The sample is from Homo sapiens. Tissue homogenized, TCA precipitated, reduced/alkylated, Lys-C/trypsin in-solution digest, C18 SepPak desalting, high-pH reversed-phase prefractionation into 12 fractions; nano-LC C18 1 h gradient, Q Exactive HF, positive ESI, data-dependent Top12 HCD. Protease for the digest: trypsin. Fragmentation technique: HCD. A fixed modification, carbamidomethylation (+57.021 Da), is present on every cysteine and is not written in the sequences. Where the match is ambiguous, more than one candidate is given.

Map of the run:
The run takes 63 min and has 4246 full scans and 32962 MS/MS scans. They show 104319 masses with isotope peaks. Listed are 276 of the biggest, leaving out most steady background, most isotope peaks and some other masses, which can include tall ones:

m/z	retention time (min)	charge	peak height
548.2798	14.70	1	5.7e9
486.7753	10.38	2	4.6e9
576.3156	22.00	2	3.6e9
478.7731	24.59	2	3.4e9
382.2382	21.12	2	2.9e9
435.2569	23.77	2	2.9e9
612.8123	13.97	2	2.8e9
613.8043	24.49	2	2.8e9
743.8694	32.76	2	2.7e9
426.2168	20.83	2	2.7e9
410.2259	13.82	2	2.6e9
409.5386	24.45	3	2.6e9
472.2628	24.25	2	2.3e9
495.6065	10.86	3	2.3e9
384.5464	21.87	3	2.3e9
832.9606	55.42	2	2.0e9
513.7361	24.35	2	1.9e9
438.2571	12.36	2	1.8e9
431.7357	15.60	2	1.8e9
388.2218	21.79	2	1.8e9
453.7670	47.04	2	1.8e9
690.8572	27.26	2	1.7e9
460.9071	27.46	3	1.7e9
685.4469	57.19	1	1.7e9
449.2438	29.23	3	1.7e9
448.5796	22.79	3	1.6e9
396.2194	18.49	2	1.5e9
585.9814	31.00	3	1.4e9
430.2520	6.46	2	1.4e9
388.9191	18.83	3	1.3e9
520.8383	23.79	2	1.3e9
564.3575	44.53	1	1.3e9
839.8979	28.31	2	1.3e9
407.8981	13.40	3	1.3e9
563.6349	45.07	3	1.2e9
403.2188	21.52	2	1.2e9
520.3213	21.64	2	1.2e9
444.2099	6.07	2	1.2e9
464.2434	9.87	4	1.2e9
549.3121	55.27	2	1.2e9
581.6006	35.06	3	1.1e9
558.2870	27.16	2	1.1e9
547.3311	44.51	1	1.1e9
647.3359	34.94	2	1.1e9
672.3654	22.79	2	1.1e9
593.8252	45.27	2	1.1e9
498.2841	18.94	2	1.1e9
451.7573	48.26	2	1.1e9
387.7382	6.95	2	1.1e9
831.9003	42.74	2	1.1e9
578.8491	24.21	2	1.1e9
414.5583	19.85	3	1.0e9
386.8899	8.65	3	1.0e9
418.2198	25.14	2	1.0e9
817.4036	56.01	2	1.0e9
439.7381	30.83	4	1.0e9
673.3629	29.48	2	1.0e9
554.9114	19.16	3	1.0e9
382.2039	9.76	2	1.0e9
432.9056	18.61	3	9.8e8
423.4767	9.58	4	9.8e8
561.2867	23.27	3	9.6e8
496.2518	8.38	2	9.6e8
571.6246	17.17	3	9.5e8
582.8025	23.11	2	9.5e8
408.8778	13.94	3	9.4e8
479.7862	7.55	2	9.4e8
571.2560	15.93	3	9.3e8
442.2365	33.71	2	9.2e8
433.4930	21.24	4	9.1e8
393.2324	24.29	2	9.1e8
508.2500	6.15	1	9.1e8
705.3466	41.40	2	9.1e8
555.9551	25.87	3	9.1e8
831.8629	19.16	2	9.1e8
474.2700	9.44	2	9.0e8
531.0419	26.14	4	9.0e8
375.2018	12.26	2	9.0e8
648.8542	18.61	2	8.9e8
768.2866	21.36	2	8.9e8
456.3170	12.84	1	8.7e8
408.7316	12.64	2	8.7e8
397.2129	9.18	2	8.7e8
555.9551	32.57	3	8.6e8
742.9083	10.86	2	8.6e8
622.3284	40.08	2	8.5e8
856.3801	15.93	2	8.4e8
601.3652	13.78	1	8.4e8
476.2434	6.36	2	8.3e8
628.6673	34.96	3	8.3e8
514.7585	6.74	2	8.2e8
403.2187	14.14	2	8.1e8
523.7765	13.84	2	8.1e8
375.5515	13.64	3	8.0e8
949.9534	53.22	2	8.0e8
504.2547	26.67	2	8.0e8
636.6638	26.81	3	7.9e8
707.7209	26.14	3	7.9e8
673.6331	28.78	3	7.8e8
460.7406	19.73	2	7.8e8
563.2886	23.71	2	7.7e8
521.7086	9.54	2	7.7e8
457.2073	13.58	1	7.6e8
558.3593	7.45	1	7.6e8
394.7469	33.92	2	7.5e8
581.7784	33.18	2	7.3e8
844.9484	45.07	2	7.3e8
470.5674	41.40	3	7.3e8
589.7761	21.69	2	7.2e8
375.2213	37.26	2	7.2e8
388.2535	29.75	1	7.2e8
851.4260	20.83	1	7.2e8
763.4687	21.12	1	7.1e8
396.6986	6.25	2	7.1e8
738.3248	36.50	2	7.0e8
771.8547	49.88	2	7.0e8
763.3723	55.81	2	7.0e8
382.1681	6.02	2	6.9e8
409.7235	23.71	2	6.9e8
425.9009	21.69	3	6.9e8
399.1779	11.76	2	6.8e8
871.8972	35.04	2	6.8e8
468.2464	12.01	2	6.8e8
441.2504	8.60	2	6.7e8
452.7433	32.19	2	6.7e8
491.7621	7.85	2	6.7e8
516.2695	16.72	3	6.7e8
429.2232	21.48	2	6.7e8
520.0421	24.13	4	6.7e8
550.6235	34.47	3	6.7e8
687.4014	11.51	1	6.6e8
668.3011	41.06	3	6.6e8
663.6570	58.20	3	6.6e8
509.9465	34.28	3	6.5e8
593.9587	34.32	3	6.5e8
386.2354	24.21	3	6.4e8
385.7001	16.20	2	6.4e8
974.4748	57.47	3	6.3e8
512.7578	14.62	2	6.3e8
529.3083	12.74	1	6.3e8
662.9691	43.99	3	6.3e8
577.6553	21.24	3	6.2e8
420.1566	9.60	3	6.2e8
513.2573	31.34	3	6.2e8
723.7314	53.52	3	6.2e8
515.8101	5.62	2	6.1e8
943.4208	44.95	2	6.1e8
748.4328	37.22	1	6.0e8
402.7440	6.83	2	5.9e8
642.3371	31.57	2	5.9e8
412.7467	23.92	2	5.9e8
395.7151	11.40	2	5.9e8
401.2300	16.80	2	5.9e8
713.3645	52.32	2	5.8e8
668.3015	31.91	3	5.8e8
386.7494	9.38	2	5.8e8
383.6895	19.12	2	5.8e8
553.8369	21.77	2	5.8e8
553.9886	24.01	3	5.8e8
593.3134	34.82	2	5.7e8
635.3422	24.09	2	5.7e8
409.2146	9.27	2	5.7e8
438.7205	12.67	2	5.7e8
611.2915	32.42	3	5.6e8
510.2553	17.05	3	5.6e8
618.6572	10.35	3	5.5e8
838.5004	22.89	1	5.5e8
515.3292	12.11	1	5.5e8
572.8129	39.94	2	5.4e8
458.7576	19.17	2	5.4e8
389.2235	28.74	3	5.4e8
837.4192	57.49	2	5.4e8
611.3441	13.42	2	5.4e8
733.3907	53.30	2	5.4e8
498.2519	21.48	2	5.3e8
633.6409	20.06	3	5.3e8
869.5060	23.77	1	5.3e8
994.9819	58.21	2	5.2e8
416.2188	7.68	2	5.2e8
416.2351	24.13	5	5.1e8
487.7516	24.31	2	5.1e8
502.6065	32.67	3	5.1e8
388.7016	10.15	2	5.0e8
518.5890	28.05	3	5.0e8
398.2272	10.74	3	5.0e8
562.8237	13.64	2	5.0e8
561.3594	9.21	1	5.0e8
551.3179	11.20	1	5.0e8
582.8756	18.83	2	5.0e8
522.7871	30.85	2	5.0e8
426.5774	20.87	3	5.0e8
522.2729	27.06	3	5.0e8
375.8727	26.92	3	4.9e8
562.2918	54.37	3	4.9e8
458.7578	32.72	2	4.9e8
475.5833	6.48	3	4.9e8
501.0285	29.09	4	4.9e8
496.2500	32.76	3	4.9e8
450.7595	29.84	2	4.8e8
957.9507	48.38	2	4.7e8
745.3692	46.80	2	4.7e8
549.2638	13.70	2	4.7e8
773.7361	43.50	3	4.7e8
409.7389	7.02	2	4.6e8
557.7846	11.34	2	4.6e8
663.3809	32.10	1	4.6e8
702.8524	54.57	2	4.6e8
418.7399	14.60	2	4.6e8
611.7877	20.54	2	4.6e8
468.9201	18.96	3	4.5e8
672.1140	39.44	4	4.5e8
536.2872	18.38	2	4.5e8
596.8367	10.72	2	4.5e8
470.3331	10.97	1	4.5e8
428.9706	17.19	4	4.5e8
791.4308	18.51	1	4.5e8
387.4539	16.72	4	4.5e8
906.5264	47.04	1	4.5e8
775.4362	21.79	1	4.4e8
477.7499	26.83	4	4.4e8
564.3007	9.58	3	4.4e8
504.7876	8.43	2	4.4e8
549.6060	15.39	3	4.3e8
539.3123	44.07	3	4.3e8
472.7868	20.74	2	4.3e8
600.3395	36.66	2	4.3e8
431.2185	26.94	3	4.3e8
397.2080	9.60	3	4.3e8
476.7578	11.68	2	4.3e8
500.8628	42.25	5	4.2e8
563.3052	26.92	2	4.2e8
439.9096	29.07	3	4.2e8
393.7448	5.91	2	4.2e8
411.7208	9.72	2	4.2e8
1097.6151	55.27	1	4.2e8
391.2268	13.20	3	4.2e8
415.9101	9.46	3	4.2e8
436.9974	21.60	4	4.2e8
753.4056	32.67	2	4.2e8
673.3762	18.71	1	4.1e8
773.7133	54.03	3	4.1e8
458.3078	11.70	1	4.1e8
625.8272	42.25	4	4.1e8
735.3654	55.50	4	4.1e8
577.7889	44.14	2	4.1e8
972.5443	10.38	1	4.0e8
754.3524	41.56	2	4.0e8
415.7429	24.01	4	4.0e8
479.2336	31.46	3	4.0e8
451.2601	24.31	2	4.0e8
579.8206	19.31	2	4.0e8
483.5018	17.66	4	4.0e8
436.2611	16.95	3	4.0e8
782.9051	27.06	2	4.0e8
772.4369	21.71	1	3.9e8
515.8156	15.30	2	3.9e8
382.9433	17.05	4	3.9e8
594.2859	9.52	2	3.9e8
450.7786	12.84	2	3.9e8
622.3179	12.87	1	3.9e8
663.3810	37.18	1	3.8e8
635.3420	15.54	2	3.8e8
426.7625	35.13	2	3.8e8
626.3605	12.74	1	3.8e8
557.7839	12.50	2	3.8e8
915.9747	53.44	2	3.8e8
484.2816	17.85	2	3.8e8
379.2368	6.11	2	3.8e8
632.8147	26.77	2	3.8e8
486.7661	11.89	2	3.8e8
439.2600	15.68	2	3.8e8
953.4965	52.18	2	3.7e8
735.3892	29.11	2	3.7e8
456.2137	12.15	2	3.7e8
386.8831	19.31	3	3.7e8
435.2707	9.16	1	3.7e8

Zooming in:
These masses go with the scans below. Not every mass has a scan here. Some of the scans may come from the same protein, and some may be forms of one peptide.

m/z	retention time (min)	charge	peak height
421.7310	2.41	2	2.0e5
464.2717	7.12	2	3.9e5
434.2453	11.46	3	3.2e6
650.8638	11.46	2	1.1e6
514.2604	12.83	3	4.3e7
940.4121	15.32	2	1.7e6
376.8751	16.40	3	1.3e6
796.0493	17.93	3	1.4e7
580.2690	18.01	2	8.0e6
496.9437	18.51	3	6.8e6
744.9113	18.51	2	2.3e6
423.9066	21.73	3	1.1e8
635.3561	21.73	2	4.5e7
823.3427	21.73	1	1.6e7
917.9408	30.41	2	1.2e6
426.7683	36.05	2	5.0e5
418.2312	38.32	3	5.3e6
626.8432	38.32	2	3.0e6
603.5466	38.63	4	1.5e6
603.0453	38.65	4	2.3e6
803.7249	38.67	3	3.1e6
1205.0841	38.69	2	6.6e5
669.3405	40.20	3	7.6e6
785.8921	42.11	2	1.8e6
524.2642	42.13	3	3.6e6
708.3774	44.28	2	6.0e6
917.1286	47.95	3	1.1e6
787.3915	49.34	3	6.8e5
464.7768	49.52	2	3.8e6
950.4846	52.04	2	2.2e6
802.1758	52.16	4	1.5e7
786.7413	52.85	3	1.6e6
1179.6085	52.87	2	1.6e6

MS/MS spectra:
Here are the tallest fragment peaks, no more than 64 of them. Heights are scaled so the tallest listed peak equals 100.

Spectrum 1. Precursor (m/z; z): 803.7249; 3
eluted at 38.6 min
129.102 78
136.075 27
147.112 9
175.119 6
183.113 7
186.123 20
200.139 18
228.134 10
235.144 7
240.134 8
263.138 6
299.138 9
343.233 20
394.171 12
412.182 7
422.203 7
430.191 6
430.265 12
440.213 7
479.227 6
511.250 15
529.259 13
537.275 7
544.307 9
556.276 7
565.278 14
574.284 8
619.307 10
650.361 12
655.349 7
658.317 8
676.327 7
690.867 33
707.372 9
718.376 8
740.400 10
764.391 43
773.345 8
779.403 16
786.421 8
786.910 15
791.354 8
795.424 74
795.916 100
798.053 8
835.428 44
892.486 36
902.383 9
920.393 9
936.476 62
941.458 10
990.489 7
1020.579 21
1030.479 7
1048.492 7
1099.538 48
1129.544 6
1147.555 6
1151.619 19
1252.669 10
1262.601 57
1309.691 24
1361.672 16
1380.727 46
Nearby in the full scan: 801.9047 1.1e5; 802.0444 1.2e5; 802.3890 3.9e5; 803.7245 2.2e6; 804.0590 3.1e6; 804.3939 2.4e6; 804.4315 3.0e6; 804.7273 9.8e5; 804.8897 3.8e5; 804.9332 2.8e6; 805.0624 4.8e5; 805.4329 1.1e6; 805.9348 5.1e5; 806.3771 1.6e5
Labelled peaks: 147.11 (y1); 343.23 (y3); 430.27 (y4); 544.31 (y5); 707.37 (y6); 764.39 (y7); 835.43 (y8); 936.48 (y9); 1099.54 (y10); 1262.60 (y11); 1361.67 (y12); 990.49 (y17 2+); 430.19 (b4); 529.26 (b5); 676.33 (b6); 791.35 (b7); 920.39 (b8); 1048.49 (b9); 1147.56 (b10); 574.28 (b10 2+); 129.10 (y1-H2O); 412.18 (b4-H2O); 511.25 (b5-H2O); 658.32 (b6-H2O); 773.35 (b7-H2O); 902.38 (b8-H2O); 1030.48 (b9-H2O); 1129.54 (b10-H2O); 565.28 (b10-H2O 2+); 798.05 (prec-NH3 3+); 186.12 (int GK); 235.14 (int VY-CO); 263.14 (int VY); 136.08 (imm. Y)
Matches:
1) EDGKVFDEKVYYTAGYNSPVK (secure)
Source protein: Heme-binding protein 2 (HEBP2, Q9Y5Z4)

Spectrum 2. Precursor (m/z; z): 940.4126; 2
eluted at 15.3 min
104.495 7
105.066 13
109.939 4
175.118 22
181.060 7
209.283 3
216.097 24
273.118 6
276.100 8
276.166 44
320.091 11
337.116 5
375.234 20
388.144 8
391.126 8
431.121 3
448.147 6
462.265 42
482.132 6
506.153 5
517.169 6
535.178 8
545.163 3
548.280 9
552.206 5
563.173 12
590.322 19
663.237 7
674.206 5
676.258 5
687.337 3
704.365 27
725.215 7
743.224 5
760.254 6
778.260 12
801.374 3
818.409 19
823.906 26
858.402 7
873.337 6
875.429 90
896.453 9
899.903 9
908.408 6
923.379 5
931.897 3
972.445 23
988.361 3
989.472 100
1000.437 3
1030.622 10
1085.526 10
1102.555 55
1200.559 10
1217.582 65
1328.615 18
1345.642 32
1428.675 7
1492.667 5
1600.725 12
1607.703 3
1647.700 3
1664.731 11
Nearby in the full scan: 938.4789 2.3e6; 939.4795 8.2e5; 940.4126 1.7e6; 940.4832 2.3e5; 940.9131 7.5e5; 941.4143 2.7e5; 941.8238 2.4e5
Labelled peaks: 175.12 (y1); 276.17 (y2); 375.23 (y3); 462.27 (y4); 590.32 (y5); 704.37 (y6); 818.41 (y7); 875.43 (y8); 989.47 (y9); 1102.56 (y10); 1217.58 (y11); 1345.64 (y12); 1492.67 (y13); 1607.70 (y14); 1664.73 (y15); 216.10 (b2); 273.12 (b3); 388.14 (b4); 535.18 (b5); 663.24 (b6); 778.26 (b7); 687.34 (y6-NH3); 801.37 (y7-NH3); 858.40 (y8-NH3); 972.45 (y9-NH3); 1085.53 (y10-NH3); 1200.56 (y11-NH3); 1328.62 (y12-NH3); 1428.68 (y13-CH4SO); 1600.73 (y15-CH4SO); 1647.70 (y15-NH3); 517.17 (b5-H2O); 760.25 (b7-H2O); 873.34 (b8-H2O); 988.36 (b9-NH3); 908.41 (prec-CH4SO 2+); 931.90 (prec-NH3 2+); 276.10 (int M[Oxidation]Q); 320.09 (int GDM[Oxidation]); 391.13 (int DM[Oxidation]Q); 448.15 (int QGDM[Oxidation]); 506.15 (int DM[Oxidation]QD)
Matches:
1) SQGDM[Oxidation]QDLNGNNQSVTR (secure)
Source protein: Signal transducer and activator of transcription 3 (STAT3, P40763)

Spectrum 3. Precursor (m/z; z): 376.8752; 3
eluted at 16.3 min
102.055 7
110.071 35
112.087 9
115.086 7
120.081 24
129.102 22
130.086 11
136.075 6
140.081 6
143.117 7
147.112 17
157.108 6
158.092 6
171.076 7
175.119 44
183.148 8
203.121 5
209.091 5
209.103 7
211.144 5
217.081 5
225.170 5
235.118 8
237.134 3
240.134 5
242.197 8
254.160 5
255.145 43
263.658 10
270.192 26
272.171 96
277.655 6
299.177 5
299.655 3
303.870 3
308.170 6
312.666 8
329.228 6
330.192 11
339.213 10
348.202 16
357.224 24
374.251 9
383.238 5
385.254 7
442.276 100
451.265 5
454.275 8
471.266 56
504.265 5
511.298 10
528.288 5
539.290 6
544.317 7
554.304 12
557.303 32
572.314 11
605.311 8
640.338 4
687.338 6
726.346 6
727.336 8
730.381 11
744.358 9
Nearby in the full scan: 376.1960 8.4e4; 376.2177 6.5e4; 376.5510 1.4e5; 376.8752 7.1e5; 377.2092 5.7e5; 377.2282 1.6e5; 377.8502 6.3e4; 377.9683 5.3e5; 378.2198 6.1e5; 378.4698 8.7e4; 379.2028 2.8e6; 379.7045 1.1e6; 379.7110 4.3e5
Labelled peaks: 175.12 (y1); 272.17 (y2); 385.25 (y3); 442.28 (y4); 557.30 (y5); 270.19 (b2); 357.22 (b3); 471.27 (b4); 572.31 (b5); 687.34 (b6); 744.36 (b7); 157.11 (y1-H2O); 158.09 (y1-NH3); 254.16 (y2-H2O); 255.15 (y2-NH3); 539.29 (y5-H2O); 640.34 (y6-H2O); 339.21 (b3-H2O); 554.30 (b5-H2O); 277.66 (b5-H2O 2+); 726.35 (b7-H2O); 727.34 (b7-NH3); 242.20 (a2); 329.23 (a3); 544.32 (a5); 183.15 (int LP-CO); 211.14 (int LP); 217.08 (int TD); 112.09 (imm. R-NH3)
Matches:
1) RLSNTDGLPR (secure)
Source protein: Alpha-mannosidase 2C1 (MAN2C1, Q9NTJ4)

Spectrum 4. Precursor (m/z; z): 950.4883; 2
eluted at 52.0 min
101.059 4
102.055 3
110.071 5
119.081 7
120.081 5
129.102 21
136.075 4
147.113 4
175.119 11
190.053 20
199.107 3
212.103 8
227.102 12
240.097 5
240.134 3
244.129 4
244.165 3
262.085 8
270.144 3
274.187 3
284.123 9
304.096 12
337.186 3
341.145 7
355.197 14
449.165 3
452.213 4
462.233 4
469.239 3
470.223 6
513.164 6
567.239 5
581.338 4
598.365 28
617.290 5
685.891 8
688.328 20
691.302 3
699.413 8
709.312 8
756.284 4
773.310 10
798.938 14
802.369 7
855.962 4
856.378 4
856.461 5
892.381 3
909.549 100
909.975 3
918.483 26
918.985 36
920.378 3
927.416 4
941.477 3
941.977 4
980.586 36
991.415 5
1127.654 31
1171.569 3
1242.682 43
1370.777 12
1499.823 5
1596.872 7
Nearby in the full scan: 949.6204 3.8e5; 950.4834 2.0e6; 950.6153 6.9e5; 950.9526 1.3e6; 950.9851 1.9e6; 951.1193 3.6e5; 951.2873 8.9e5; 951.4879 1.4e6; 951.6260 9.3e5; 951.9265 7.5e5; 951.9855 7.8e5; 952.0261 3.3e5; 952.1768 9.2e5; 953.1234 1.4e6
Labelled peaks: 175.12 (y1); 274.19 (y2); 598.37 (y5); 699.41 (y6); 909.55 (y8); 980.59 (y9); 1127.65 (y10); 1242.68 (y11); 1370.78 (y12); 685.89 (y12 2+); 1499.82 (y13); 1596.87 (y14); 798.94 (y14 2+); 855.96 (y15 2+); 190.05 (b1); 304.10 (b2); 773.31 (b6); 920.38 (b7); 991.42 (b8); 581.34 (y5-NH3); 240.10 (b2-CH4SO); 513.16 (b4-NH3); 709.31 (b6-CH4SO); 756.28 (b6-NH3); 856.38 (b7-CH4SO); 927.42 (b8-CH4SO); 892.38 (a7); 918.48 (prec-CH4SO 2+); 941.48 (prec-H2O 2+); 941.98 (prec-NH3 2+); 199.11 (int TP); 212.10 (int NP); 227.10 (int PE); 244.13 (int KD); 337.19 (int PEK-H2O); 341.15 (int NPE); 355.20 (int PEK); 462.23 (int KDFA); 469.24 (int NPEK); 470.22 (int PEKD); 617.29 (int PEKDF); 688.33 (int PEKDFA); 102.06 (imm. E); 120.08 (imm. F); 856.46 (y15 2+ iso1); 918.99 (prec-CH4SO 2+ iso1)
Matches:
1) [Acetyl]-M[Oxidation]NPEKDFAPLTPNIVR (secure)
Source protein: Protein VAC14 homolog (VAC14, Q08AM6)

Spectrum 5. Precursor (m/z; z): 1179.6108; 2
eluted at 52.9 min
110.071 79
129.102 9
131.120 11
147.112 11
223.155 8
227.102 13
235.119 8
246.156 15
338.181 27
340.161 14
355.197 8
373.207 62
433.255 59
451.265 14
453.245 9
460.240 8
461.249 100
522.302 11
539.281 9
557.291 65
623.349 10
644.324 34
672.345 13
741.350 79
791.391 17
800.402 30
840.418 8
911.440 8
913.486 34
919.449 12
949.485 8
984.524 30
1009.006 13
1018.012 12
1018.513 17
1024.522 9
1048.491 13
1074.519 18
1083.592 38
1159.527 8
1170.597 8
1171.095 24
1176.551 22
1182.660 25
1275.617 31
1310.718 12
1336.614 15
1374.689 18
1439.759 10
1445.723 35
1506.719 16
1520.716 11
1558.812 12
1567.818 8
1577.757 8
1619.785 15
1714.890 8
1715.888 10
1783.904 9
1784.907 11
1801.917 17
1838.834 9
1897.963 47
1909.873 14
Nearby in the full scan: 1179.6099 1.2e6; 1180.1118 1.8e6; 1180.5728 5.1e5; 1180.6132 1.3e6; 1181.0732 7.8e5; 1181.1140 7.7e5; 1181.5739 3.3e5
Labelled peaks: 147.11 (y1); 373.21 (y3); 460.24 (y4); 557.29 (y5); 644.32 (y6); 791.39 (y7); 919.45 (y8); 1048.49 (y9); 1176.55 (y10); 1275.62 (y11); 1374.69 (y12); 1445.72 (y13); 1558.81 (y14); 1897.96 (y17); 949.49 (y17 2+); 1018.01 (y18 2+); 461.25 (b4); 672.35 (b6); 800.40 (b7); 913.49 (b8); 984.52 (b9); 1083.59 (b10); 1182.66 (b11); 1310.72 (b12); 1439.76 (b13); 1567.82 (b14); 1714.89 (b15); 1801.92 (b16); 129.10 (y1-H2O); 355.20 (y3-H2O); 539.28 (y5-H2O); 1159.53 (y10-NH3); 1009.01 (y18-H2O 2+); 1783.90 (b16-H2O); 1784.91 (b16-NH3); 433.26 (a4); 1170.60 (prec-H2O 2+); 1171.10 (prec-NH3 2+); 227.10 (int PE); 235.12 (int HP); 340.16 (int PNQ); 453.25 (int PNQI); 623.35 (int PNQIAV); 110.07 (imm. H); 1018.51 (y18 2+ iso1); 1715.89 (b15 iso1)
Matches:
1) [Gln->pyro-Glu]-QVIHPNQIAVVQEQFSPSPEK (secure)
Source protein: Citramalyl-CoA lyase, mitochondrial (CLYBL, Q8N0X4)

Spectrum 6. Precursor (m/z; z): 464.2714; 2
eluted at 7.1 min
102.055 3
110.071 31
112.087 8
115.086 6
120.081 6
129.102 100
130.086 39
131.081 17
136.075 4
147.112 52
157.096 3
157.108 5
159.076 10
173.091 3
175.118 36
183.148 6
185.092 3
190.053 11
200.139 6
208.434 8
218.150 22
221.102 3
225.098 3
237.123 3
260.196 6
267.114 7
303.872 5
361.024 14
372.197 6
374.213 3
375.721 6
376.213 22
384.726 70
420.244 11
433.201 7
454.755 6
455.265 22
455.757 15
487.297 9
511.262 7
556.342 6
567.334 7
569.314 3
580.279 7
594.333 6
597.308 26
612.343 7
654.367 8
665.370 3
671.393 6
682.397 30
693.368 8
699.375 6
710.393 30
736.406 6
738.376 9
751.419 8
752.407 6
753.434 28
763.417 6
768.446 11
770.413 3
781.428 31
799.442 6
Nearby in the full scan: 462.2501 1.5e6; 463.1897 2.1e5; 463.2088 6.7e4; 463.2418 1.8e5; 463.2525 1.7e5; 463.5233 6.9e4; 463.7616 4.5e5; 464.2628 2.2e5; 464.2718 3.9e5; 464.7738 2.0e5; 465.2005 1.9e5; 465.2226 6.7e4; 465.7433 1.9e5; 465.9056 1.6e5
Labelled peaks: 147.11 (y1); 218.15 (y2); 556.34 (y6); 372.20 (b3); 597.31 (b6); 710.39 (b7); 781.43 (b8); 129.10 (y1-H2O); 130.09 (y1-NH3); 200.14 (y2-H2O); 580.28 (b6-NH3); 693.37 (b7-NH3); 763.42 (b8-H2O); 569.31 (a6); 682.40 (a7); 753.43 (a8); 455.27 (prec-H2O 2+); 455.76 (prec-NH3 2+); 112.09 (imm. R-NH3)
Matches:
1) QSRPGALAK (probable)
Source protein: cGMP-inhibited 3',5'-cyclic phosphodiesterase 3A (PDE3A, Q14432)

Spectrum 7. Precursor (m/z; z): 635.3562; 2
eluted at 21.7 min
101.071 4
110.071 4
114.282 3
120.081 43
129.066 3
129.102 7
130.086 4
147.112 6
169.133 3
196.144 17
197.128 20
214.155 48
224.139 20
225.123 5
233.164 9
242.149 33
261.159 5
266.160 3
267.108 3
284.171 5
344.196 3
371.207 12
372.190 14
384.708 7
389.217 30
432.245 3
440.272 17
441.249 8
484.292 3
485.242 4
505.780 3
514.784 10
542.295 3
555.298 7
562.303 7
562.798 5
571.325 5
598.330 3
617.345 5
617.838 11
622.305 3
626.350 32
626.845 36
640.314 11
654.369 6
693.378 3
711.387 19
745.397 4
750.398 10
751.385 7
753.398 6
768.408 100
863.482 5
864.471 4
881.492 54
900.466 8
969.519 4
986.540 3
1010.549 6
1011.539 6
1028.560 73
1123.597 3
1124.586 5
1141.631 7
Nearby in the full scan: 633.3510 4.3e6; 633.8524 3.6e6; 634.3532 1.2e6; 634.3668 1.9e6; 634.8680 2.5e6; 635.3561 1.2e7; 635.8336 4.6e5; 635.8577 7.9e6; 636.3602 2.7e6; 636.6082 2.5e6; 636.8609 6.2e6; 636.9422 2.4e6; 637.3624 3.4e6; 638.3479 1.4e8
Labelled peaks: 147.11 (y1); 284.17 (y2); 440.27 (y3); 555.30 (y4); 654.37 (y5); 711.39 (y6); 768.41 (y7); 384.71 (y7 2+); 881.49 (y8); 441.25 (y8 2+); 1028.56 (y9); 514.78 (y9 2+); 571.33 (y10 2+); 242.15 (b2); 389.22 (b3); 986.54 (b9); 1123.60 (b10); 562.30 (b10 2+); 129.10 (y1-H2O); 130.09 (y1-NH3); 266.16 (y2-H2O); 693.38 (y6-H2O); 750.40 (y7-H2O); 751.39 (y7-NH3); 863.48 (y8-H2O); 864.47 (y8-NH3); 432.25 (y8-H2O 2+); 1010.55 (y9-H2O); 1011.54 (y9-NH3); 505.78 (y9-H2O 2+); 224.14 (b2-H2O); 225.12 (b2-NH3); 371.21 (b3-H2O); 372.19 (b3-NH3); 484.29 (b4-H2O); 542.30 (b5-NH3); 598.33 (b6-H2O); 969.52 (b9-NH3); 101.07 (a1); 214.16 (a2); 626.35 (prec-H2O 2+); 626.85 (prec-NH3 2+); 233.16 (int LF-CO); 261.16 (int LF); 110.07 (imm. H); 120.08 (imm. F)
Matches:
1) QLFLGGVDRHK (secure)
Source protein: ADP/ATP translocase 1 (SLC25A4, P12235)

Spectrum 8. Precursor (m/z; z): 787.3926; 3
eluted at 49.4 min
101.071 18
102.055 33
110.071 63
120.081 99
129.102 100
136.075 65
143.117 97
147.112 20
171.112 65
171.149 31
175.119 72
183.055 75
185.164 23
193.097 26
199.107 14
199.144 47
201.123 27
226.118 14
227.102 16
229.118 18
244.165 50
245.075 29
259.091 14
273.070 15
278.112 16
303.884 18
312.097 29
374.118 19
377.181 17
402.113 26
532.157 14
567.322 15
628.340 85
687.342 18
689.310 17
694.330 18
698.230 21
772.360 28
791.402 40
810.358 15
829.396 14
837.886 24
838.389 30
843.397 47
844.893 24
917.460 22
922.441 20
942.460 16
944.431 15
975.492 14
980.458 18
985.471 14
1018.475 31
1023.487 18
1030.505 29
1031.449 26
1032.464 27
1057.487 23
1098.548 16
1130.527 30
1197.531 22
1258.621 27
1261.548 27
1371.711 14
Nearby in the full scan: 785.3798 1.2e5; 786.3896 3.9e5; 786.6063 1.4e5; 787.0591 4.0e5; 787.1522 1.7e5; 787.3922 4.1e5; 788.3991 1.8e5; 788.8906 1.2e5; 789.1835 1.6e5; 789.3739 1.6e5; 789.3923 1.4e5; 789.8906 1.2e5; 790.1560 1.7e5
Labelled peaks: 147.11 (y1); 244.17 (y2); 829.40 (y7); 944.43 (y8); 1031.45 (y9); 1130.53 (y10); 1258.62 (y11); 1371.71 (y12); 917.46 (y16 2+); 1030.51 (y18 2+); 687.34 (y18 3+); 171.11 (b2); 129.10 (y1-H2O); 985.47 (b18-NH3 2+); 143.12 (a2); 689.31 (int PESEFV); 102.06 (imm. E); 120.08 (imm. F)
Matches:
1) AVEPESEFVIKVSDINDNEPK via the M+1 peak (secure)
Source protein: Cadherin-19 (CDH19, Q9H159)

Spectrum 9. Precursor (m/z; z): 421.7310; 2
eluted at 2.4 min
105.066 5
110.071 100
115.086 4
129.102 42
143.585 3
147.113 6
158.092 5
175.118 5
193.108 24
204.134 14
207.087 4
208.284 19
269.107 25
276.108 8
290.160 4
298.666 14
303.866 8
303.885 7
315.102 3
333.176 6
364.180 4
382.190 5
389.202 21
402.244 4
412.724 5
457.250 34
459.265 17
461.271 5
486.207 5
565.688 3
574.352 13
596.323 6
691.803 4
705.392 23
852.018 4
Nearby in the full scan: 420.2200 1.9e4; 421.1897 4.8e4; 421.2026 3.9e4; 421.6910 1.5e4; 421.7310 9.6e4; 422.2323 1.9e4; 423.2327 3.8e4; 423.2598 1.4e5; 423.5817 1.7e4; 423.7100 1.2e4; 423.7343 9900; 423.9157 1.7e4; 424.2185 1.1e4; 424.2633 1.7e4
Labelled peaks: 147.11 (y1); 204.13 (y2); 333.18 (y3); 461.27 (y4); 574.35 (y5); 705.39 (y6); 269.11 (b2); 382.19 (b3); 129.10 (y1-H2O); 364.18 (b3-H2O); 412.72 (prec-H2O 2+); 110.07 (imm. H)
Matches:
1) HMLKEGK (secure)
Source protein: Choline-phosphate cytidylyltransferase A (PCYT1A, P49585)

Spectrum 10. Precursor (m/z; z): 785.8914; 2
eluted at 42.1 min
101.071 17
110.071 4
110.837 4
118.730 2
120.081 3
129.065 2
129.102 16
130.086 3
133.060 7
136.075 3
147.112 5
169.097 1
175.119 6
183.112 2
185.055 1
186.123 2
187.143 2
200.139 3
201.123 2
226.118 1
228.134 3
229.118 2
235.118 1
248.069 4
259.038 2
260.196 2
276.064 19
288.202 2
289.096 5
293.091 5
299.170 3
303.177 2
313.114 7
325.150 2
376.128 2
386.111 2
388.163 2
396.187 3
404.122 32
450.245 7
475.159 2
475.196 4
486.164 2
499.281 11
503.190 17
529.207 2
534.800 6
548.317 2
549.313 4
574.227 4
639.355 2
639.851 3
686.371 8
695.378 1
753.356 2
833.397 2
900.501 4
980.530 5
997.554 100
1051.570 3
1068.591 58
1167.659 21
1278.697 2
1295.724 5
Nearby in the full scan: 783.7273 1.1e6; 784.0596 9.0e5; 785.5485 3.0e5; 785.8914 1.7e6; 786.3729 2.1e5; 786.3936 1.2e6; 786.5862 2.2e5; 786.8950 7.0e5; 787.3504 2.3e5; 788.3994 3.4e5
Labelled peaks: 175.12 (y1); 303.18 (y2); 450.25 (y3); 549.31 (y4); 686.37 (y5); 900.50 (y7); 997.55 (y8); 499.28 (y8 2+); 1068.59 (y9); 534.80 (y9 2+); 1167.66 (y10); 1295.72 (y11); 276.06 (b2); 404.12 (b3); 503.19 (b4); 574.23 (b5); 980.53 (y8-NH3); 1051.57 (y9-NH3); 1278.70 (y11-NH3); 639.36 (y11-H2O 2+); 639.85 (y11-NH3 2+); 386.11 (b3-H2O); 486.16 (b4-NH3); 248.07 (a2); 376.13 (a3); 475.20 (a4); 169.10 (int AP); 200.14 (int QV-CO); 228.13 (int QV); 289.10 (int CQ); 299.17 (int QVA); 388.16 (int CQV); 548.32 (int PLTHV); 101.07 (imm. Q); 110.07 (imm. H); 120.08 (imm. F)
Matches:
1) DCQVAPLTHVFQR (secure)
Source protein: Tripartite motif-containing protein 55 (TRIM55, Q9BYV6)

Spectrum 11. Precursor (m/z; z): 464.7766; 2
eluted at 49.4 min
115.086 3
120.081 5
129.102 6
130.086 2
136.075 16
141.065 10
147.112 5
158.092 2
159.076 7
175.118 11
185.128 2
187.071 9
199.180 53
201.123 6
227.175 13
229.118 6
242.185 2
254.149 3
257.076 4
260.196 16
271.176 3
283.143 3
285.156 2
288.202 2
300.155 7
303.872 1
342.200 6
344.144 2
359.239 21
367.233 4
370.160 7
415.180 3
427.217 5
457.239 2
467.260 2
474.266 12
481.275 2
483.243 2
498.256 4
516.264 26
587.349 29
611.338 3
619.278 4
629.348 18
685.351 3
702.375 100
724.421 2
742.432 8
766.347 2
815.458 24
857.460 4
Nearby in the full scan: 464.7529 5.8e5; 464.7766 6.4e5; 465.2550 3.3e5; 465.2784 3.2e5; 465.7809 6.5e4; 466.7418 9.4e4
Labelled peaks: 175.12 (y1); 288.20 (y2); 359.24 (y3); 474.27 (y4); 587.35 (y5); 702.38 (y6); 815.46 (y7); 227.18 (b2); 342.20 (b3); 158.09 (y1-NH3); 271.18 (y2-NH3); 457.24 (y4-NH3); 685.35 (y6-NH3); 199.18 (a2); 159.08 (int DA-CO); 185.13 (int AL); 187.07 (int DA); 201.12 (int LD-CO); 229.12 (int LD); 300.16 (int LDA); 344.14 (int DLD); 415.18 (int DLDA)
Matches:
1) LLDLDALR (secure)
Source protein: CAP-Gly domain-containing linker protein 1 (CLIP1, P30622)

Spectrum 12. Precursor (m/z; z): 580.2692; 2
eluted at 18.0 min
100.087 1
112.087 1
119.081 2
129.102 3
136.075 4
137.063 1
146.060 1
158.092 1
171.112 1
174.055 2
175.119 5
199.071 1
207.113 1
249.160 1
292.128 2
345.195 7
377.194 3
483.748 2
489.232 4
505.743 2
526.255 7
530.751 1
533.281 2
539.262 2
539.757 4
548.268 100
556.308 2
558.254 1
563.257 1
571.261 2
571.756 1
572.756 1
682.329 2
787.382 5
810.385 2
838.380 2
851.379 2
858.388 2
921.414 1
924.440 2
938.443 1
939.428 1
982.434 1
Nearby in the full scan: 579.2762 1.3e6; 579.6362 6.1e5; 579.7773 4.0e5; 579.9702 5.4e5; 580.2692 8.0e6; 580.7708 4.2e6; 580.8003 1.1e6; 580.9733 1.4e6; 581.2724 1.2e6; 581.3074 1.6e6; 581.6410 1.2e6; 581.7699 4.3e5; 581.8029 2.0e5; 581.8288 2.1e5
Labelled peaks: 175.12 (y1); 377.19 (y5 2+); 292.13 (b2); 563.26 (b4); 838.38 (b6); 158.09 (y1-NH3); 533.28 (y4-CH4SO); 345.20 (y5-CH4SO 2+); 851.38 (y6-NH3); 921.41 (b7-CH4SO); 810.39 (a6); 548.27 (prec-CH4SO 2+); 571.26 (prec-H2O 2+); 571.76 (prec-NH3 2+); 112.09 (imm. R-NH3)
Matches:
1) TW[Trp->Kynurenin]DRFQM[Oxidation]R (uncertain)
Source protein: Small ribosomal subunit protein uS10 (RPS20, P60866), if the peptide is right

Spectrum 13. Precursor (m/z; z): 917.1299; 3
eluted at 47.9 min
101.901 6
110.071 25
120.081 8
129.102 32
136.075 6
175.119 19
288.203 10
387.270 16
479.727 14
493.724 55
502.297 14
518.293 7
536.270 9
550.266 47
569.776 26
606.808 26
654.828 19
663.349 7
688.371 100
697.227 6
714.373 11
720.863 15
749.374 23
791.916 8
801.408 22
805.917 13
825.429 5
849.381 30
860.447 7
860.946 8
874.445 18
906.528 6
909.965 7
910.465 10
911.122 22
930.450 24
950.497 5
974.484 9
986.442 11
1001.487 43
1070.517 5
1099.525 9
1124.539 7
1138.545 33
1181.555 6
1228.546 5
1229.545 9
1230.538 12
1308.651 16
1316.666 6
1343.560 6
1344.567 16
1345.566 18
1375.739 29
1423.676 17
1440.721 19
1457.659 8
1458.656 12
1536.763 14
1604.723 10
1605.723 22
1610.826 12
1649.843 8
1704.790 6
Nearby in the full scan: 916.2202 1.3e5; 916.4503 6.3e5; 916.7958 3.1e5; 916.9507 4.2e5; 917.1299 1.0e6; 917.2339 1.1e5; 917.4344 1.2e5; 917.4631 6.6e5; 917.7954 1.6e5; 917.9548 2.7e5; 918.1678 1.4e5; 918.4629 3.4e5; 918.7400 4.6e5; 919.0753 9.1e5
Labelled peaks: 175.12 (y1); 387.27 (y3); 502.30 (y4); 714.37 (y6); 801.41 (y7); 930.45 (y8); 1001.49 (y9); 1138.55 (y10); 569.78 (y10 2+); 1308.65 (y12); 654.83 (y12 2+); 1423.68 (y13); 1536.76 (y14); 1649.84 (y15); 825.43 (y15 2+); 950.50 (y17 2+); 849.38 (b8); 986.44 (b9); 493.72 (b9 2+); 1099.53 (b10); 550.27 (b10 2+); 606.81 (b11 2+); 663.35 (b12 2+); 1440.72 (b13); 720.86 (b13 2+); 749.37 (b14 2+); 1610.83 (b15); 805.92 (b15 2+); 874.45 (b16 2+); 909.97 (b17 2+); 974.48 (b18 2+); 1181.56 (b22 2+); 911.12 (prec-NH3 3+); 110.07 (imm. H); 120.08 (imm. F); 910.47 (b17 2+ iso1)
Matches:
1) RNFTSAGDHIIIDGLHAESPDDLVR via the M+1 peak (secure)
Source protein: Mitochondrial intermediate peptidase (MIPEP, Q99797)

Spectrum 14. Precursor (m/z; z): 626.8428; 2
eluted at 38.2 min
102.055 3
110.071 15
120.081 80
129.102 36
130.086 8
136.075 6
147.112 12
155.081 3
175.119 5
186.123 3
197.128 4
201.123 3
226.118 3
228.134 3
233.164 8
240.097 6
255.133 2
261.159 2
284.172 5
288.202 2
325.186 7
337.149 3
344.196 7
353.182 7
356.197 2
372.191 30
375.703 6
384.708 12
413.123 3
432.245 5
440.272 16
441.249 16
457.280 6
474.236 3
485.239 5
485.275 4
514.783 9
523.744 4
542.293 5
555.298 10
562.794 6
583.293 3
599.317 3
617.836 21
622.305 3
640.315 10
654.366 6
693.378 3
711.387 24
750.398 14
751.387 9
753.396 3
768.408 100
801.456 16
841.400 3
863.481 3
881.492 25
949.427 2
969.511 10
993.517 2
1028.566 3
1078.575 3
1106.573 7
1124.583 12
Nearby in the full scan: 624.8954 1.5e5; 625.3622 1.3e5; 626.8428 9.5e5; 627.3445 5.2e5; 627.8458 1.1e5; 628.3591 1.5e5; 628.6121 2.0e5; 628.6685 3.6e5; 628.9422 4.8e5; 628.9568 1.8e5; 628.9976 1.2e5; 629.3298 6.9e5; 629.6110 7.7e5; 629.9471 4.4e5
Against scan 7, this peptide measures about 17.03 Da lighter. Shared peaks include scan 7's y5, y6, y7, y7 2+, y8, y8 2+, y9 and y9 2+. Shifted by that mass: that scan's b3 to 372.19, b9 to 969.51, b10 to 1106.57.
Labelled peaks: 147.11 (y1); 284.17 (y2); 440.27 (y3); 555.30 (y4); 654.37 (y5); 711.39 (y6); 356.20 (y6 2+); 768.41 (y7); 384.71 (y7 2+); 881.49 (y8); 441.25 (y8 2+); 1028.57 (y9); 514.78 (y9 2+); 372.19 (b3); 485.28 (b4); 542.29 (b5); 599.32 (b6); 969.51 (b9); 1106.57 (b10); 129.10 (y1-H2O); 130.09 (y1-NH3); 693.38 (y6-H2O); 750.40 (y7-H2O); 751.39 (y7-NH3); 375.70 (y7-H2O 2+); 863.48 (y8-H2O); 432.25 (y8-H2O 2+); 197.13 (a2); 344.20 (a3); 457.28 (a4); 1078.58 (a10); 617.84 (prec-H2O 2+); 228.13 (int LGG); 233.16 (int LF-CO); 261.16 (int LF); 110.07 (imm. H); 120.08 (imm. F)
Matches:
1) [Gln->pyro-Glu]-QLFLGGVDRHK (secure)
Source protein: ADP/ATP translocase 1 (SLC25A4, P12235)

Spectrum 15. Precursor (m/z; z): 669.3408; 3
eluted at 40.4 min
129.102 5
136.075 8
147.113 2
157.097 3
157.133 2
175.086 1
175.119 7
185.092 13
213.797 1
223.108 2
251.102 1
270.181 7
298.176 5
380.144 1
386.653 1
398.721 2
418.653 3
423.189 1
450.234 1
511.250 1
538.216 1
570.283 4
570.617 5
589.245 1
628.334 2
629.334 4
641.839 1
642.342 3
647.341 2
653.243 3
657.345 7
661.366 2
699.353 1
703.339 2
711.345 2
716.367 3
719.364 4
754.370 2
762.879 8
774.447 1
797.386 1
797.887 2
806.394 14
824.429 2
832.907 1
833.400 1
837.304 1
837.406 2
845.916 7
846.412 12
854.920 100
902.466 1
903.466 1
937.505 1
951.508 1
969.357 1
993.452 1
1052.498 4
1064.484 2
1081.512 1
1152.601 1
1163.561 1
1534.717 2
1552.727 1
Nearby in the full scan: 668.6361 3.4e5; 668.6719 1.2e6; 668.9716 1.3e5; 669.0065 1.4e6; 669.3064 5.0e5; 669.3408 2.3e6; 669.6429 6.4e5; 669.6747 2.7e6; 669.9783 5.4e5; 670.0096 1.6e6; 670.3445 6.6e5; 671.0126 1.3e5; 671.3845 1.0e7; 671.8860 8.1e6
Labelled peaks: 175.12 (y1); 657.35 (y4); 1081.51 (y8); 647.34 (y10 2+); 719.36 (y12 2+); 762.88 (y13 2+); 806.39 (y14 2+); 854.92 (y15 2+); 570.28 (y15 3+); 185.09 (b2); 298.18 (b3); 993.45 (y7-NH3); 1064.48 (y8-NH3); 1163.56 (y9-NH3); 797.39 (y14-H2O 2+); 797.89 (y14-NH3 2+); 845.92 (y15-H2O 2+); 846.41 (y15-NH3 2+); 902.47 (y16-H2O 2+); 157.10 (a2); 270.18 (a3); 136.08 (imm. Y); 570.62 (y15 3+ iso1)
Matches:
1) [Acetyl]-AAIPSSGSLVATHDYYRR (secure)
Source protein: Pancreatic progenitor cell differentiation and proliferation factor (PPDPF, Q9H3Y8)

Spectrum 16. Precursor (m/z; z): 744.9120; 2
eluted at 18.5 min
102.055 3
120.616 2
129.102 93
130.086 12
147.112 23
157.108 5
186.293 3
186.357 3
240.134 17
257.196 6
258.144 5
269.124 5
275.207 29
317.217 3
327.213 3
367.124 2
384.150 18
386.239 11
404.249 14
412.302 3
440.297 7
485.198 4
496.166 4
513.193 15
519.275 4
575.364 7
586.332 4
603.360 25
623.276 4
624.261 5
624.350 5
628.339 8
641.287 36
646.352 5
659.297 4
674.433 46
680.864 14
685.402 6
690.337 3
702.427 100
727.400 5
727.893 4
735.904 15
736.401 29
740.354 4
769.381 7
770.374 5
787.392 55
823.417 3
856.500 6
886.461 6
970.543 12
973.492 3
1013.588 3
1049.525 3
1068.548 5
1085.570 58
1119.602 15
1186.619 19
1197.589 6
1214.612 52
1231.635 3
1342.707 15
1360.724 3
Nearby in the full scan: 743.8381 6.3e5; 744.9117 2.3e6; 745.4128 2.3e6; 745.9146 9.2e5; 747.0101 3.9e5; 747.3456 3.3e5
Labelled peaks: 147.11 (y1); 275.21 (y2); 404.25 (y3); 519.28 (y4); 690.34 (y6); 787.39 (y7); 886.46 (y8); 1049.53 (y9); 327.21 (b3); 440.30 (b4); 603.36 (b5); 702.43 (b6); 856.50 (b8); 970.54 (b9); 1085.57 (b10); 1214.61 (b11); 1342.71 (b12); 129.10 (y1-H2O); 130.09 (y1-NH3); 257.20 (y2-H2O); 386.24 (y3-H2O); 769.38 (y7-H2O); 586.33 (b5-NH3); 685.40 (b6-NH3); 1068.55 (b10-NH3); 1197.59 (b11-NH3); 412.30 (a4); 575.36 (a5); 674.43 (a6); 1186.62 (a11); 735.90 (prec-H2O 2+); 736.40 (prec-NH3 2+); 240.13 (int EK-H2O); 258.14 (int EK); 269.12 (int PGN); 384.15 (int PGND); 513.19 (int PGNDE); 641.29 (int PGNDEK); 102.06 (imm. E)
Matches:
1) RAVLYVPGNDEKK (secure)
Source protein: Citramalyl-CoA lyase, mitochondrial (CLYBL, Q8N0X4)

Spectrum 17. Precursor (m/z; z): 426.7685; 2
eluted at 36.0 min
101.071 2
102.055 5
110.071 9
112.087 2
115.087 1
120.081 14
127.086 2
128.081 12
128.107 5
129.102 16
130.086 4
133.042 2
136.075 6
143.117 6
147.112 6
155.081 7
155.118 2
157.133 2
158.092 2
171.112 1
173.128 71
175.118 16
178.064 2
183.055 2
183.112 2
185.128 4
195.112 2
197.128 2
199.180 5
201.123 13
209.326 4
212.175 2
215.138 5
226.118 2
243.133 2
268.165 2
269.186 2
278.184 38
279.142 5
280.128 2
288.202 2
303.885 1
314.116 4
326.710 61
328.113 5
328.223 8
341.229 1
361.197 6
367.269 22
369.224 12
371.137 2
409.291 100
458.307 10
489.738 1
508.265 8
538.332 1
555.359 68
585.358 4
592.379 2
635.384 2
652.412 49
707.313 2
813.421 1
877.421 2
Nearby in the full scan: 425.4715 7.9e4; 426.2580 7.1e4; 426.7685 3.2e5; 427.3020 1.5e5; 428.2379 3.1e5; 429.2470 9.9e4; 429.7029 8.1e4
Labelled peaks: 175.12 (y1); 288.20 (y2); 458.31 (y4); 555.36 (y5); 278.18 (y5 2+); 652.41 (y6); 326.71 (y6 2+); 201.12 (b2); 158.09 (y1-NH3); 538.33 (y5-NH3); 635.38 (y6-NH3); 183.11 (b2-H2O); 173.13 (a2); 127.09 (int PG-CO); 143.12 (int GL-CO); 155.08 (int PG); 171.11 (int GL); 195.11 (int PP); 268.17 (int PGL); 112.09 (imm. R-NH3)
Matches:
1) SLPPGLLR (probable)
Source protein: cGMP-inhibited 3',5'-cyclic phosphodiesterase 3A (PDE3A, Q14432)

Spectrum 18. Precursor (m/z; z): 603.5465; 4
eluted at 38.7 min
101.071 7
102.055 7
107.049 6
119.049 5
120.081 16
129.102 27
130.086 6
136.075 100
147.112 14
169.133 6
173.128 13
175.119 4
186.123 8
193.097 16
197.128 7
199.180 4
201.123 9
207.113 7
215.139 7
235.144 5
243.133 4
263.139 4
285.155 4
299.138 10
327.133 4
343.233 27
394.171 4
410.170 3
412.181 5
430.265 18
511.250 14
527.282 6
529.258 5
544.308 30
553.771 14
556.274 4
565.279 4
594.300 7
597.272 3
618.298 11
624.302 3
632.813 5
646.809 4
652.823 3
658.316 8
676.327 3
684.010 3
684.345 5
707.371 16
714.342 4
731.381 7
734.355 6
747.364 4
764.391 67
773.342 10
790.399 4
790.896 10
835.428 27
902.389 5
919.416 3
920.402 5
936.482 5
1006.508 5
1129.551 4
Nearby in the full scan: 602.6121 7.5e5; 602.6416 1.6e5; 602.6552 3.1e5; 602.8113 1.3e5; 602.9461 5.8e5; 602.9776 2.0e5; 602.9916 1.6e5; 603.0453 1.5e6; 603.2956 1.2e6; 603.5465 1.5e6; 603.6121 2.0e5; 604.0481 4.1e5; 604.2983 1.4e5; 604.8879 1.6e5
Labelled peaks: 147.11 (y1); 343.23 (y3); 430.27 (y4); 544.31 (y5); 707.37 (y6); 764.39 (y7); 835.43 (y8); 936.48 (y9); 529.26 (b5); 676.33 (b6); 920.40 (b8); 129.10 (y1-H2O); 130.09 (y1-NH3); 527.28 (y5-NH3); 747.36 (y7-NH3); 412.18 (b4-H2O); 511.25 (b5-H2O); 658.32 (b6-H2O); 773.34 (b7-H2O); 902.39 (b8-H2O); 1129.55 (b10-H2O); 565.28 (b10-H2O 2+); 646.81 (b11-H2O 2+); 102.06 (a1); 169.13 (int PV-CO); 186.12 (int GK); 197.13 (int PV); 235.14 (int VY-CO); 263.14 (int VY); 299.14 (int YY-CO); 327.13 (int YY); 120.08 (imm. F); 136.08 (imm. Y)
Matches:
1) EDGKVFDEKVYYTAGYNSPVK via the M+2 peak (secure)
Source protein: Heme-binding protein 2 (HEBP2, Q9Y5Z4)

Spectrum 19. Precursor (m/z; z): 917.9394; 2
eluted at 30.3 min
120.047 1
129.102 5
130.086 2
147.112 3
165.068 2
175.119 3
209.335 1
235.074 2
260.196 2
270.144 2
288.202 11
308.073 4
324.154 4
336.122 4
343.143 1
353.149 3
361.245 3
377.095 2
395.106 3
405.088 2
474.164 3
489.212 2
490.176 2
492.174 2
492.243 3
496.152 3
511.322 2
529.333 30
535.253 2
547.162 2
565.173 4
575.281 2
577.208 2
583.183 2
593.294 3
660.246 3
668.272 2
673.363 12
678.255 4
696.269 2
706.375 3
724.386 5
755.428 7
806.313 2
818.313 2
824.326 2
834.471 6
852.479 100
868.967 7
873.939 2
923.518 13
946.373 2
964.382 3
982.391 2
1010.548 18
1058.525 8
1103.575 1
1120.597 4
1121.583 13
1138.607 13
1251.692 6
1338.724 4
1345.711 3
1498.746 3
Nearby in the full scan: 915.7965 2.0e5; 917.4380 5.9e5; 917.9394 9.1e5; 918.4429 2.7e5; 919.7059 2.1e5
Labelled peaks: no assignments
Matches: no peptide assigned

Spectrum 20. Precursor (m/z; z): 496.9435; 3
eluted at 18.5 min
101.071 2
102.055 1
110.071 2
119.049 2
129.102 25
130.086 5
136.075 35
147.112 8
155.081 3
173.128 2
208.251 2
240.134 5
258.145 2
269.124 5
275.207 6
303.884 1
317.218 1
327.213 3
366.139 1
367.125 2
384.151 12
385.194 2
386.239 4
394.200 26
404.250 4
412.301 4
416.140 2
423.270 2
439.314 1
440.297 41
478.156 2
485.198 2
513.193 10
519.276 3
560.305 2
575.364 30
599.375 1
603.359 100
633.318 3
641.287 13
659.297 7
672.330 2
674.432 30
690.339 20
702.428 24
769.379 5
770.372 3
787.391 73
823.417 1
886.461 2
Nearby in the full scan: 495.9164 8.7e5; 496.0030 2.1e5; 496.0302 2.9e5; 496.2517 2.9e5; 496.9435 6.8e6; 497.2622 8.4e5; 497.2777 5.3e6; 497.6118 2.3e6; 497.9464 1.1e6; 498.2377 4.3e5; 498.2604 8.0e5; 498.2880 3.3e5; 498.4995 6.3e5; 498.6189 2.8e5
The same neutral mass as scan 16, in a different charge state and at about the same time. The peaks in common include that scan's b6, y1, y2, y3, y4, y6, y7 and y8.
Labelled peaks: 147.11 (y1); 275.21 (y2); 404.25 (y3); 519.28 (y4); 633.32 (y5); 690.34 (y6); 787.39 (y7); 394.20 (y7 2+); 886.46 (y8); 327.21 (b3); 440.30 (b4); 603.36 (b5); 702.43 (b6); 129.10 (y1-H2O); 130.09 (y1-NH3); 386.24 (y3-H2O); 672.33 (y6-H2O); 769.38 (y7-H2O); 770.37 (y7-NH3); 385.19 (y7-H2O 2+); 423.27 (b4-NH3); 412.30 (a4); 575.36 (a5); 674.43 (a6); 155.08 (int PG); 240.13 (int EK-H2O); 258.15 (int EK); 269.12 (int PGN); 384.15 (int PGND); 416.14 (int GNDE); 513.19 (int PGNDE); 641.29 (int PGNDEK); 102.06 (imm. E); 136.08 (imm. Y)
Matches:
1) RAVLYVPGNDEKK (secure)
Source protein: Citramalyl-CoA lyase, mitochondrial (CLYBL, Q8N0X4)

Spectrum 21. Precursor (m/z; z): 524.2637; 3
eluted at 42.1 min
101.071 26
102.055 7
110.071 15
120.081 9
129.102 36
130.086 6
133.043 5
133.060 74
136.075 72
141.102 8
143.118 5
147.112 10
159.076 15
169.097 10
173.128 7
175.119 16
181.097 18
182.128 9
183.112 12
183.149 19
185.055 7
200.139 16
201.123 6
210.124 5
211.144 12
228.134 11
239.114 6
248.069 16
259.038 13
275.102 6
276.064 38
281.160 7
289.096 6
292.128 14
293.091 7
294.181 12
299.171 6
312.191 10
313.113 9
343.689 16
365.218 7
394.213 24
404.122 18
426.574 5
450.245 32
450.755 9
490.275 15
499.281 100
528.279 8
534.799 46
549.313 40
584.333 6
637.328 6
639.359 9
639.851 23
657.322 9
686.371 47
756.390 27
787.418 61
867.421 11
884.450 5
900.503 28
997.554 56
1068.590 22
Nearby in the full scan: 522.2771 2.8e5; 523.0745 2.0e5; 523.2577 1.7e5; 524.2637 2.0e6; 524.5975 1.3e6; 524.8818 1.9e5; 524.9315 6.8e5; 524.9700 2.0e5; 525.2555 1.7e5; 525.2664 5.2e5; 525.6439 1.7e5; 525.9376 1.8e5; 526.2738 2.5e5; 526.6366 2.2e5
Same neutral mass as scan 10, in a different charge state and at about the same time. The peaks in common include that scan's y3, y4, y5, y7, y8, y8 2+, y9 and y9 2+.
Labelled peaks: 175.12 (y1); 450.25 (y3); 549.31 (y4); 686.37 (y5); 343.69 (y5 2+); 787.42 (y6); 394.21 (y6 2+); 900.50 (y7); 450.76 (y7 2+); 997.55 (y8); 499.28 (y8 2+); 1068.59 (y9); 534.80 (y9 2+); 584.33 (y10 2+); 276.06 (b2); 404.12 (b3); 490.28 (y8-H2O 2+); 639.36 (y11-H2O 2+); 639.85 (y11-NH3 2+); 248.07 (a2); 141.10 (int AP-CO); 169.10 (int AP); 183.15 (int PL-CO); 200.14 (int QV-CO); 211.14 (int PL); 228.13 (int QV); 239.11 (int TH); 289.10 (int CQ); 294.18 (int PLT-H2O); 299.17 (int QVA); 312.19 (int PLT); 101.07 (imm. Q); 110.07 (imm. H); 120.08 (imm. F); 133.04 (imm. C(cam))
Matches:
1) DCQVAPLTHVFQR (secure)
Source protein: Tripartite motif-containing protein 55 (TRIM55, Q9BYV6)

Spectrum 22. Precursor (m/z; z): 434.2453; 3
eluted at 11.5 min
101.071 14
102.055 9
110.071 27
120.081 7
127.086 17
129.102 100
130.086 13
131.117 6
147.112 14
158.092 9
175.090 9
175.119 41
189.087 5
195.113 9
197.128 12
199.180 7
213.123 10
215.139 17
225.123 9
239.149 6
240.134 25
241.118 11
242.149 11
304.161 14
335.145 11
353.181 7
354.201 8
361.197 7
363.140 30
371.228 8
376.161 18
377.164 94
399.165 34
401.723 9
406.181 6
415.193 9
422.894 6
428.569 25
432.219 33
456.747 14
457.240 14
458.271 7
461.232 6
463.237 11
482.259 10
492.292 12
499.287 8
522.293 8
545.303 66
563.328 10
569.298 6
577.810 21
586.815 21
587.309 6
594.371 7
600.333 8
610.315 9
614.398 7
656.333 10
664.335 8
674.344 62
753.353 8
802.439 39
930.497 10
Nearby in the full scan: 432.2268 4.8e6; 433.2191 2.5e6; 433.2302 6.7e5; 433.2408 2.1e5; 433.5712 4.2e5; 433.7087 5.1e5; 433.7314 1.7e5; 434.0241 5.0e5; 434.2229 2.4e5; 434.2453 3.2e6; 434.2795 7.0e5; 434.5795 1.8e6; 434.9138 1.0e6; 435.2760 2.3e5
Labelled peaks: 175.12 (y1); 304.16 (y2); 432.22 (y3); 545.30 (y4); 674.34 (y5); 802.44 (y6); 401.72 (y6 2+); 930.50 (y7); 522.29 (y8 2+); 586.82 (y9 2+); 371.23 (b3); 499.29 (b4); 158.09 (y1-NH3); 415.19 (y3-NH3); 656.33 (y5-H2O); 456.75 (y7-H2O 2+); 457.24 (y7-NH3 2+); 577.81 (y9-H2O 2+); 240.13 (b2-H2O); 241.12 (b2-NH3); 354.20 (b3-NH3); 482.26 (b4-NH3); 428.57 (prec-NH3 3+); 242.15 (int LQ); 101.07 (imm. Q); 102.06 (imm. E)
Matches:
1) KELQKELQER (secure)
Source protein: eIF5-mimic protein 1 (BZW2, Q9Y6E2)

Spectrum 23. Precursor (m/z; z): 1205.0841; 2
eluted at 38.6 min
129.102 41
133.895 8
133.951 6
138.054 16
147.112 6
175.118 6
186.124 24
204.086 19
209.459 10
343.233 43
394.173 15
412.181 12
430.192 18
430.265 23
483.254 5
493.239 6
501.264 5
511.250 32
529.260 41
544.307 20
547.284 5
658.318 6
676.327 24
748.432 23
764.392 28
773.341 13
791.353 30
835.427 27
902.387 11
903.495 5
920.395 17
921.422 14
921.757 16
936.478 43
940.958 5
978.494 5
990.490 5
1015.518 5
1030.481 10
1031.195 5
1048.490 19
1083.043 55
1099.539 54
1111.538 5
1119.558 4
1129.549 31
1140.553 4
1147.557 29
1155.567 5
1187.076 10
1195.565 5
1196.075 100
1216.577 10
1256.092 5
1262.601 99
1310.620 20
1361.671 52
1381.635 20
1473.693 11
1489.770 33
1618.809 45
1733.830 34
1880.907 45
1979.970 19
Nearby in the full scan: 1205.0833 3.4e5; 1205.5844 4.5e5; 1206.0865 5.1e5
Same neutral mass as scan 1, in a different charge state and at about the same time. Shared peaks include scan 1's y5, y7, y8, y9, y10, y11, y12 and y17 2+.
Labelled peaks: 147.11 (y1); 343.23 (y3); 430.27 (y4); 544.31 (y5); 764.39 (y7); 835.43 (y8); 936.48 (y9); 1099.54 (y10); 1262.60 (y11); 1361.67 (y12); 1489.77 (y13); 1618.81 (y14); 1733.83 (y15); 1880.91 (y16); 940.96 (y16 2+); 1979.97 (y17); 990.49 (y17 2+); 1083.04 (y19 2+); 1140.55 (y20 2+); 430.19 (b4); 529.26 (b5); 676.33 (b6); 791.35 (b7); 920.40 (b8); 1048.49 (b9); 1147.56 (b10); 1310.62 (b11); 1473.69 (b12); 129.10 (y1-H2O); 412.18 (b4-H2O); 511.25 (b5-H2O); 658.32 (b6-H2O); 773.34 (b7-H2O); 902.39 (b8-H2O); 1030.48 (b9-H2O); 1129.55 (b10-H2O); 501.26 (a5); 1119.56 (a10); 1196.08 (prec-H2O 2+); 186.12 (int GK)
Matches:
1) EDGKVFDEKVYYTAGYNSPVK (secure)
Source protein: Heme-binding protein 2 (HEBP2, Q9Y5Z4)

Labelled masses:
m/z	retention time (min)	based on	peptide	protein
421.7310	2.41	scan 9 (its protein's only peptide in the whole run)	HMLKEGK	PCYT1A (rests on one peptide)
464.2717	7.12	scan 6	QSRPGALAK	PDE3A
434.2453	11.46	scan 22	KELQKELQER	BZW2
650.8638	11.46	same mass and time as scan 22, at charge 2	KELQKELQER	BZW2
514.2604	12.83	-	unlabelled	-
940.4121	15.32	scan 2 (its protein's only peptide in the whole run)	SQGDM[Oxidation]QDLNGNNQSVTR	STAT3 (rests on one peptide)
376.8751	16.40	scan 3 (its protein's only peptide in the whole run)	RLSNTDGLPR	MAN2C1 (rests on one peptide)
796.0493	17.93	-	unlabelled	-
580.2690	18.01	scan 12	TW[Trp->Kynurenin]DRFQM[Oxidation]R (only a guess)	RPS20, if the peptide is right
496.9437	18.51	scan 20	RAVLYVPGNDEKK	CLYBL
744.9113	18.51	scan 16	RAVLYVPGNDEKK	CLYBL
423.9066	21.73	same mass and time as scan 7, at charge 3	QLFLGGVDRHK	SLC25A4
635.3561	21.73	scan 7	QLFLGGVDRHK	SLC25A4
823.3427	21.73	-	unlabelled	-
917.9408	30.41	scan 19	unlabelled	-
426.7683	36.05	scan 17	SLPPGLLR	PDE3A
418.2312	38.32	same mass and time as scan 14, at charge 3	[Gln->pyro-Glu]-QLFLGGVDRHK	SLC25A4
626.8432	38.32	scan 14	[Gln->pyro-Glu]-QLFLGGVDRHK	SLC25A4
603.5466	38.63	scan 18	EDGKVFDEKVYYTAGYNSPVK via the M+2 peak	HEBP2
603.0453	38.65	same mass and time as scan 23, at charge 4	EDGKVFDEKVYYTAGYNSPVK	HEBP2
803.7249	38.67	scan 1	EDGKVFDEKVYYTAGYNSPVK	HEBP2
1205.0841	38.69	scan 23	EDGKVFDEKVYYTAGYNSPVK	HEBP2
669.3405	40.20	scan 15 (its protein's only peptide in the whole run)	[Acetyl]-AAIPSSGSLVATHDYYRR	PPDPF (rests on one peptide)
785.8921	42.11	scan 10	DCQVAPLTHVFQR	TRIM55
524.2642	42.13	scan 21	DCQVAPLTHVFQR	TRIM55
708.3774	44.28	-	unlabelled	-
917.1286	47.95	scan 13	RNFTSAGDHIIIDGLHAESPDDLVR via the M+1 peak	MIPEP
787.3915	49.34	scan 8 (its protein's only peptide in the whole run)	AVEPESEFVIKVSDINDNEPK via the M+1 peak	CDH19 (rests on one peptide)
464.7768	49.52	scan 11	LLDLDALR	CLIP1
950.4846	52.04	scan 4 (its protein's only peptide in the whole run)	[Acetyl]-M[Oxidation]NPEKDFAPLTPNIVR	VAC14 (rests on one peptide)
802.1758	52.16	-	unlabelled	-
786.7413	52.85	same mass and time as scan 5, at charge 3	[Gln->pyro-Glu]-QVIHPNQIAVVQEQFSPSPEK	CLYBL
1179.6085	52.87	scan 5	[Gln->pyro-Glu]-QVIHPNQIAVVQEQFSPSPEK	CLYBL

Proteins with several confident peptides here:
- Scans 5, 16 and 20: 2 peptides of Citramalyl-CoA lyase, mitochondrial (CLYBL, Q8N0X4). These scans cover residues 46-58 and 270-290 of its 340 residues.
- Scans 6 and 17: 2 peptides of cGMP-inhibited 3',5'-cyclic phosphodiesterase 3A (PDE3A, Q14432). These scans cover residues 428-435 and 510-518 of its 1141 residues.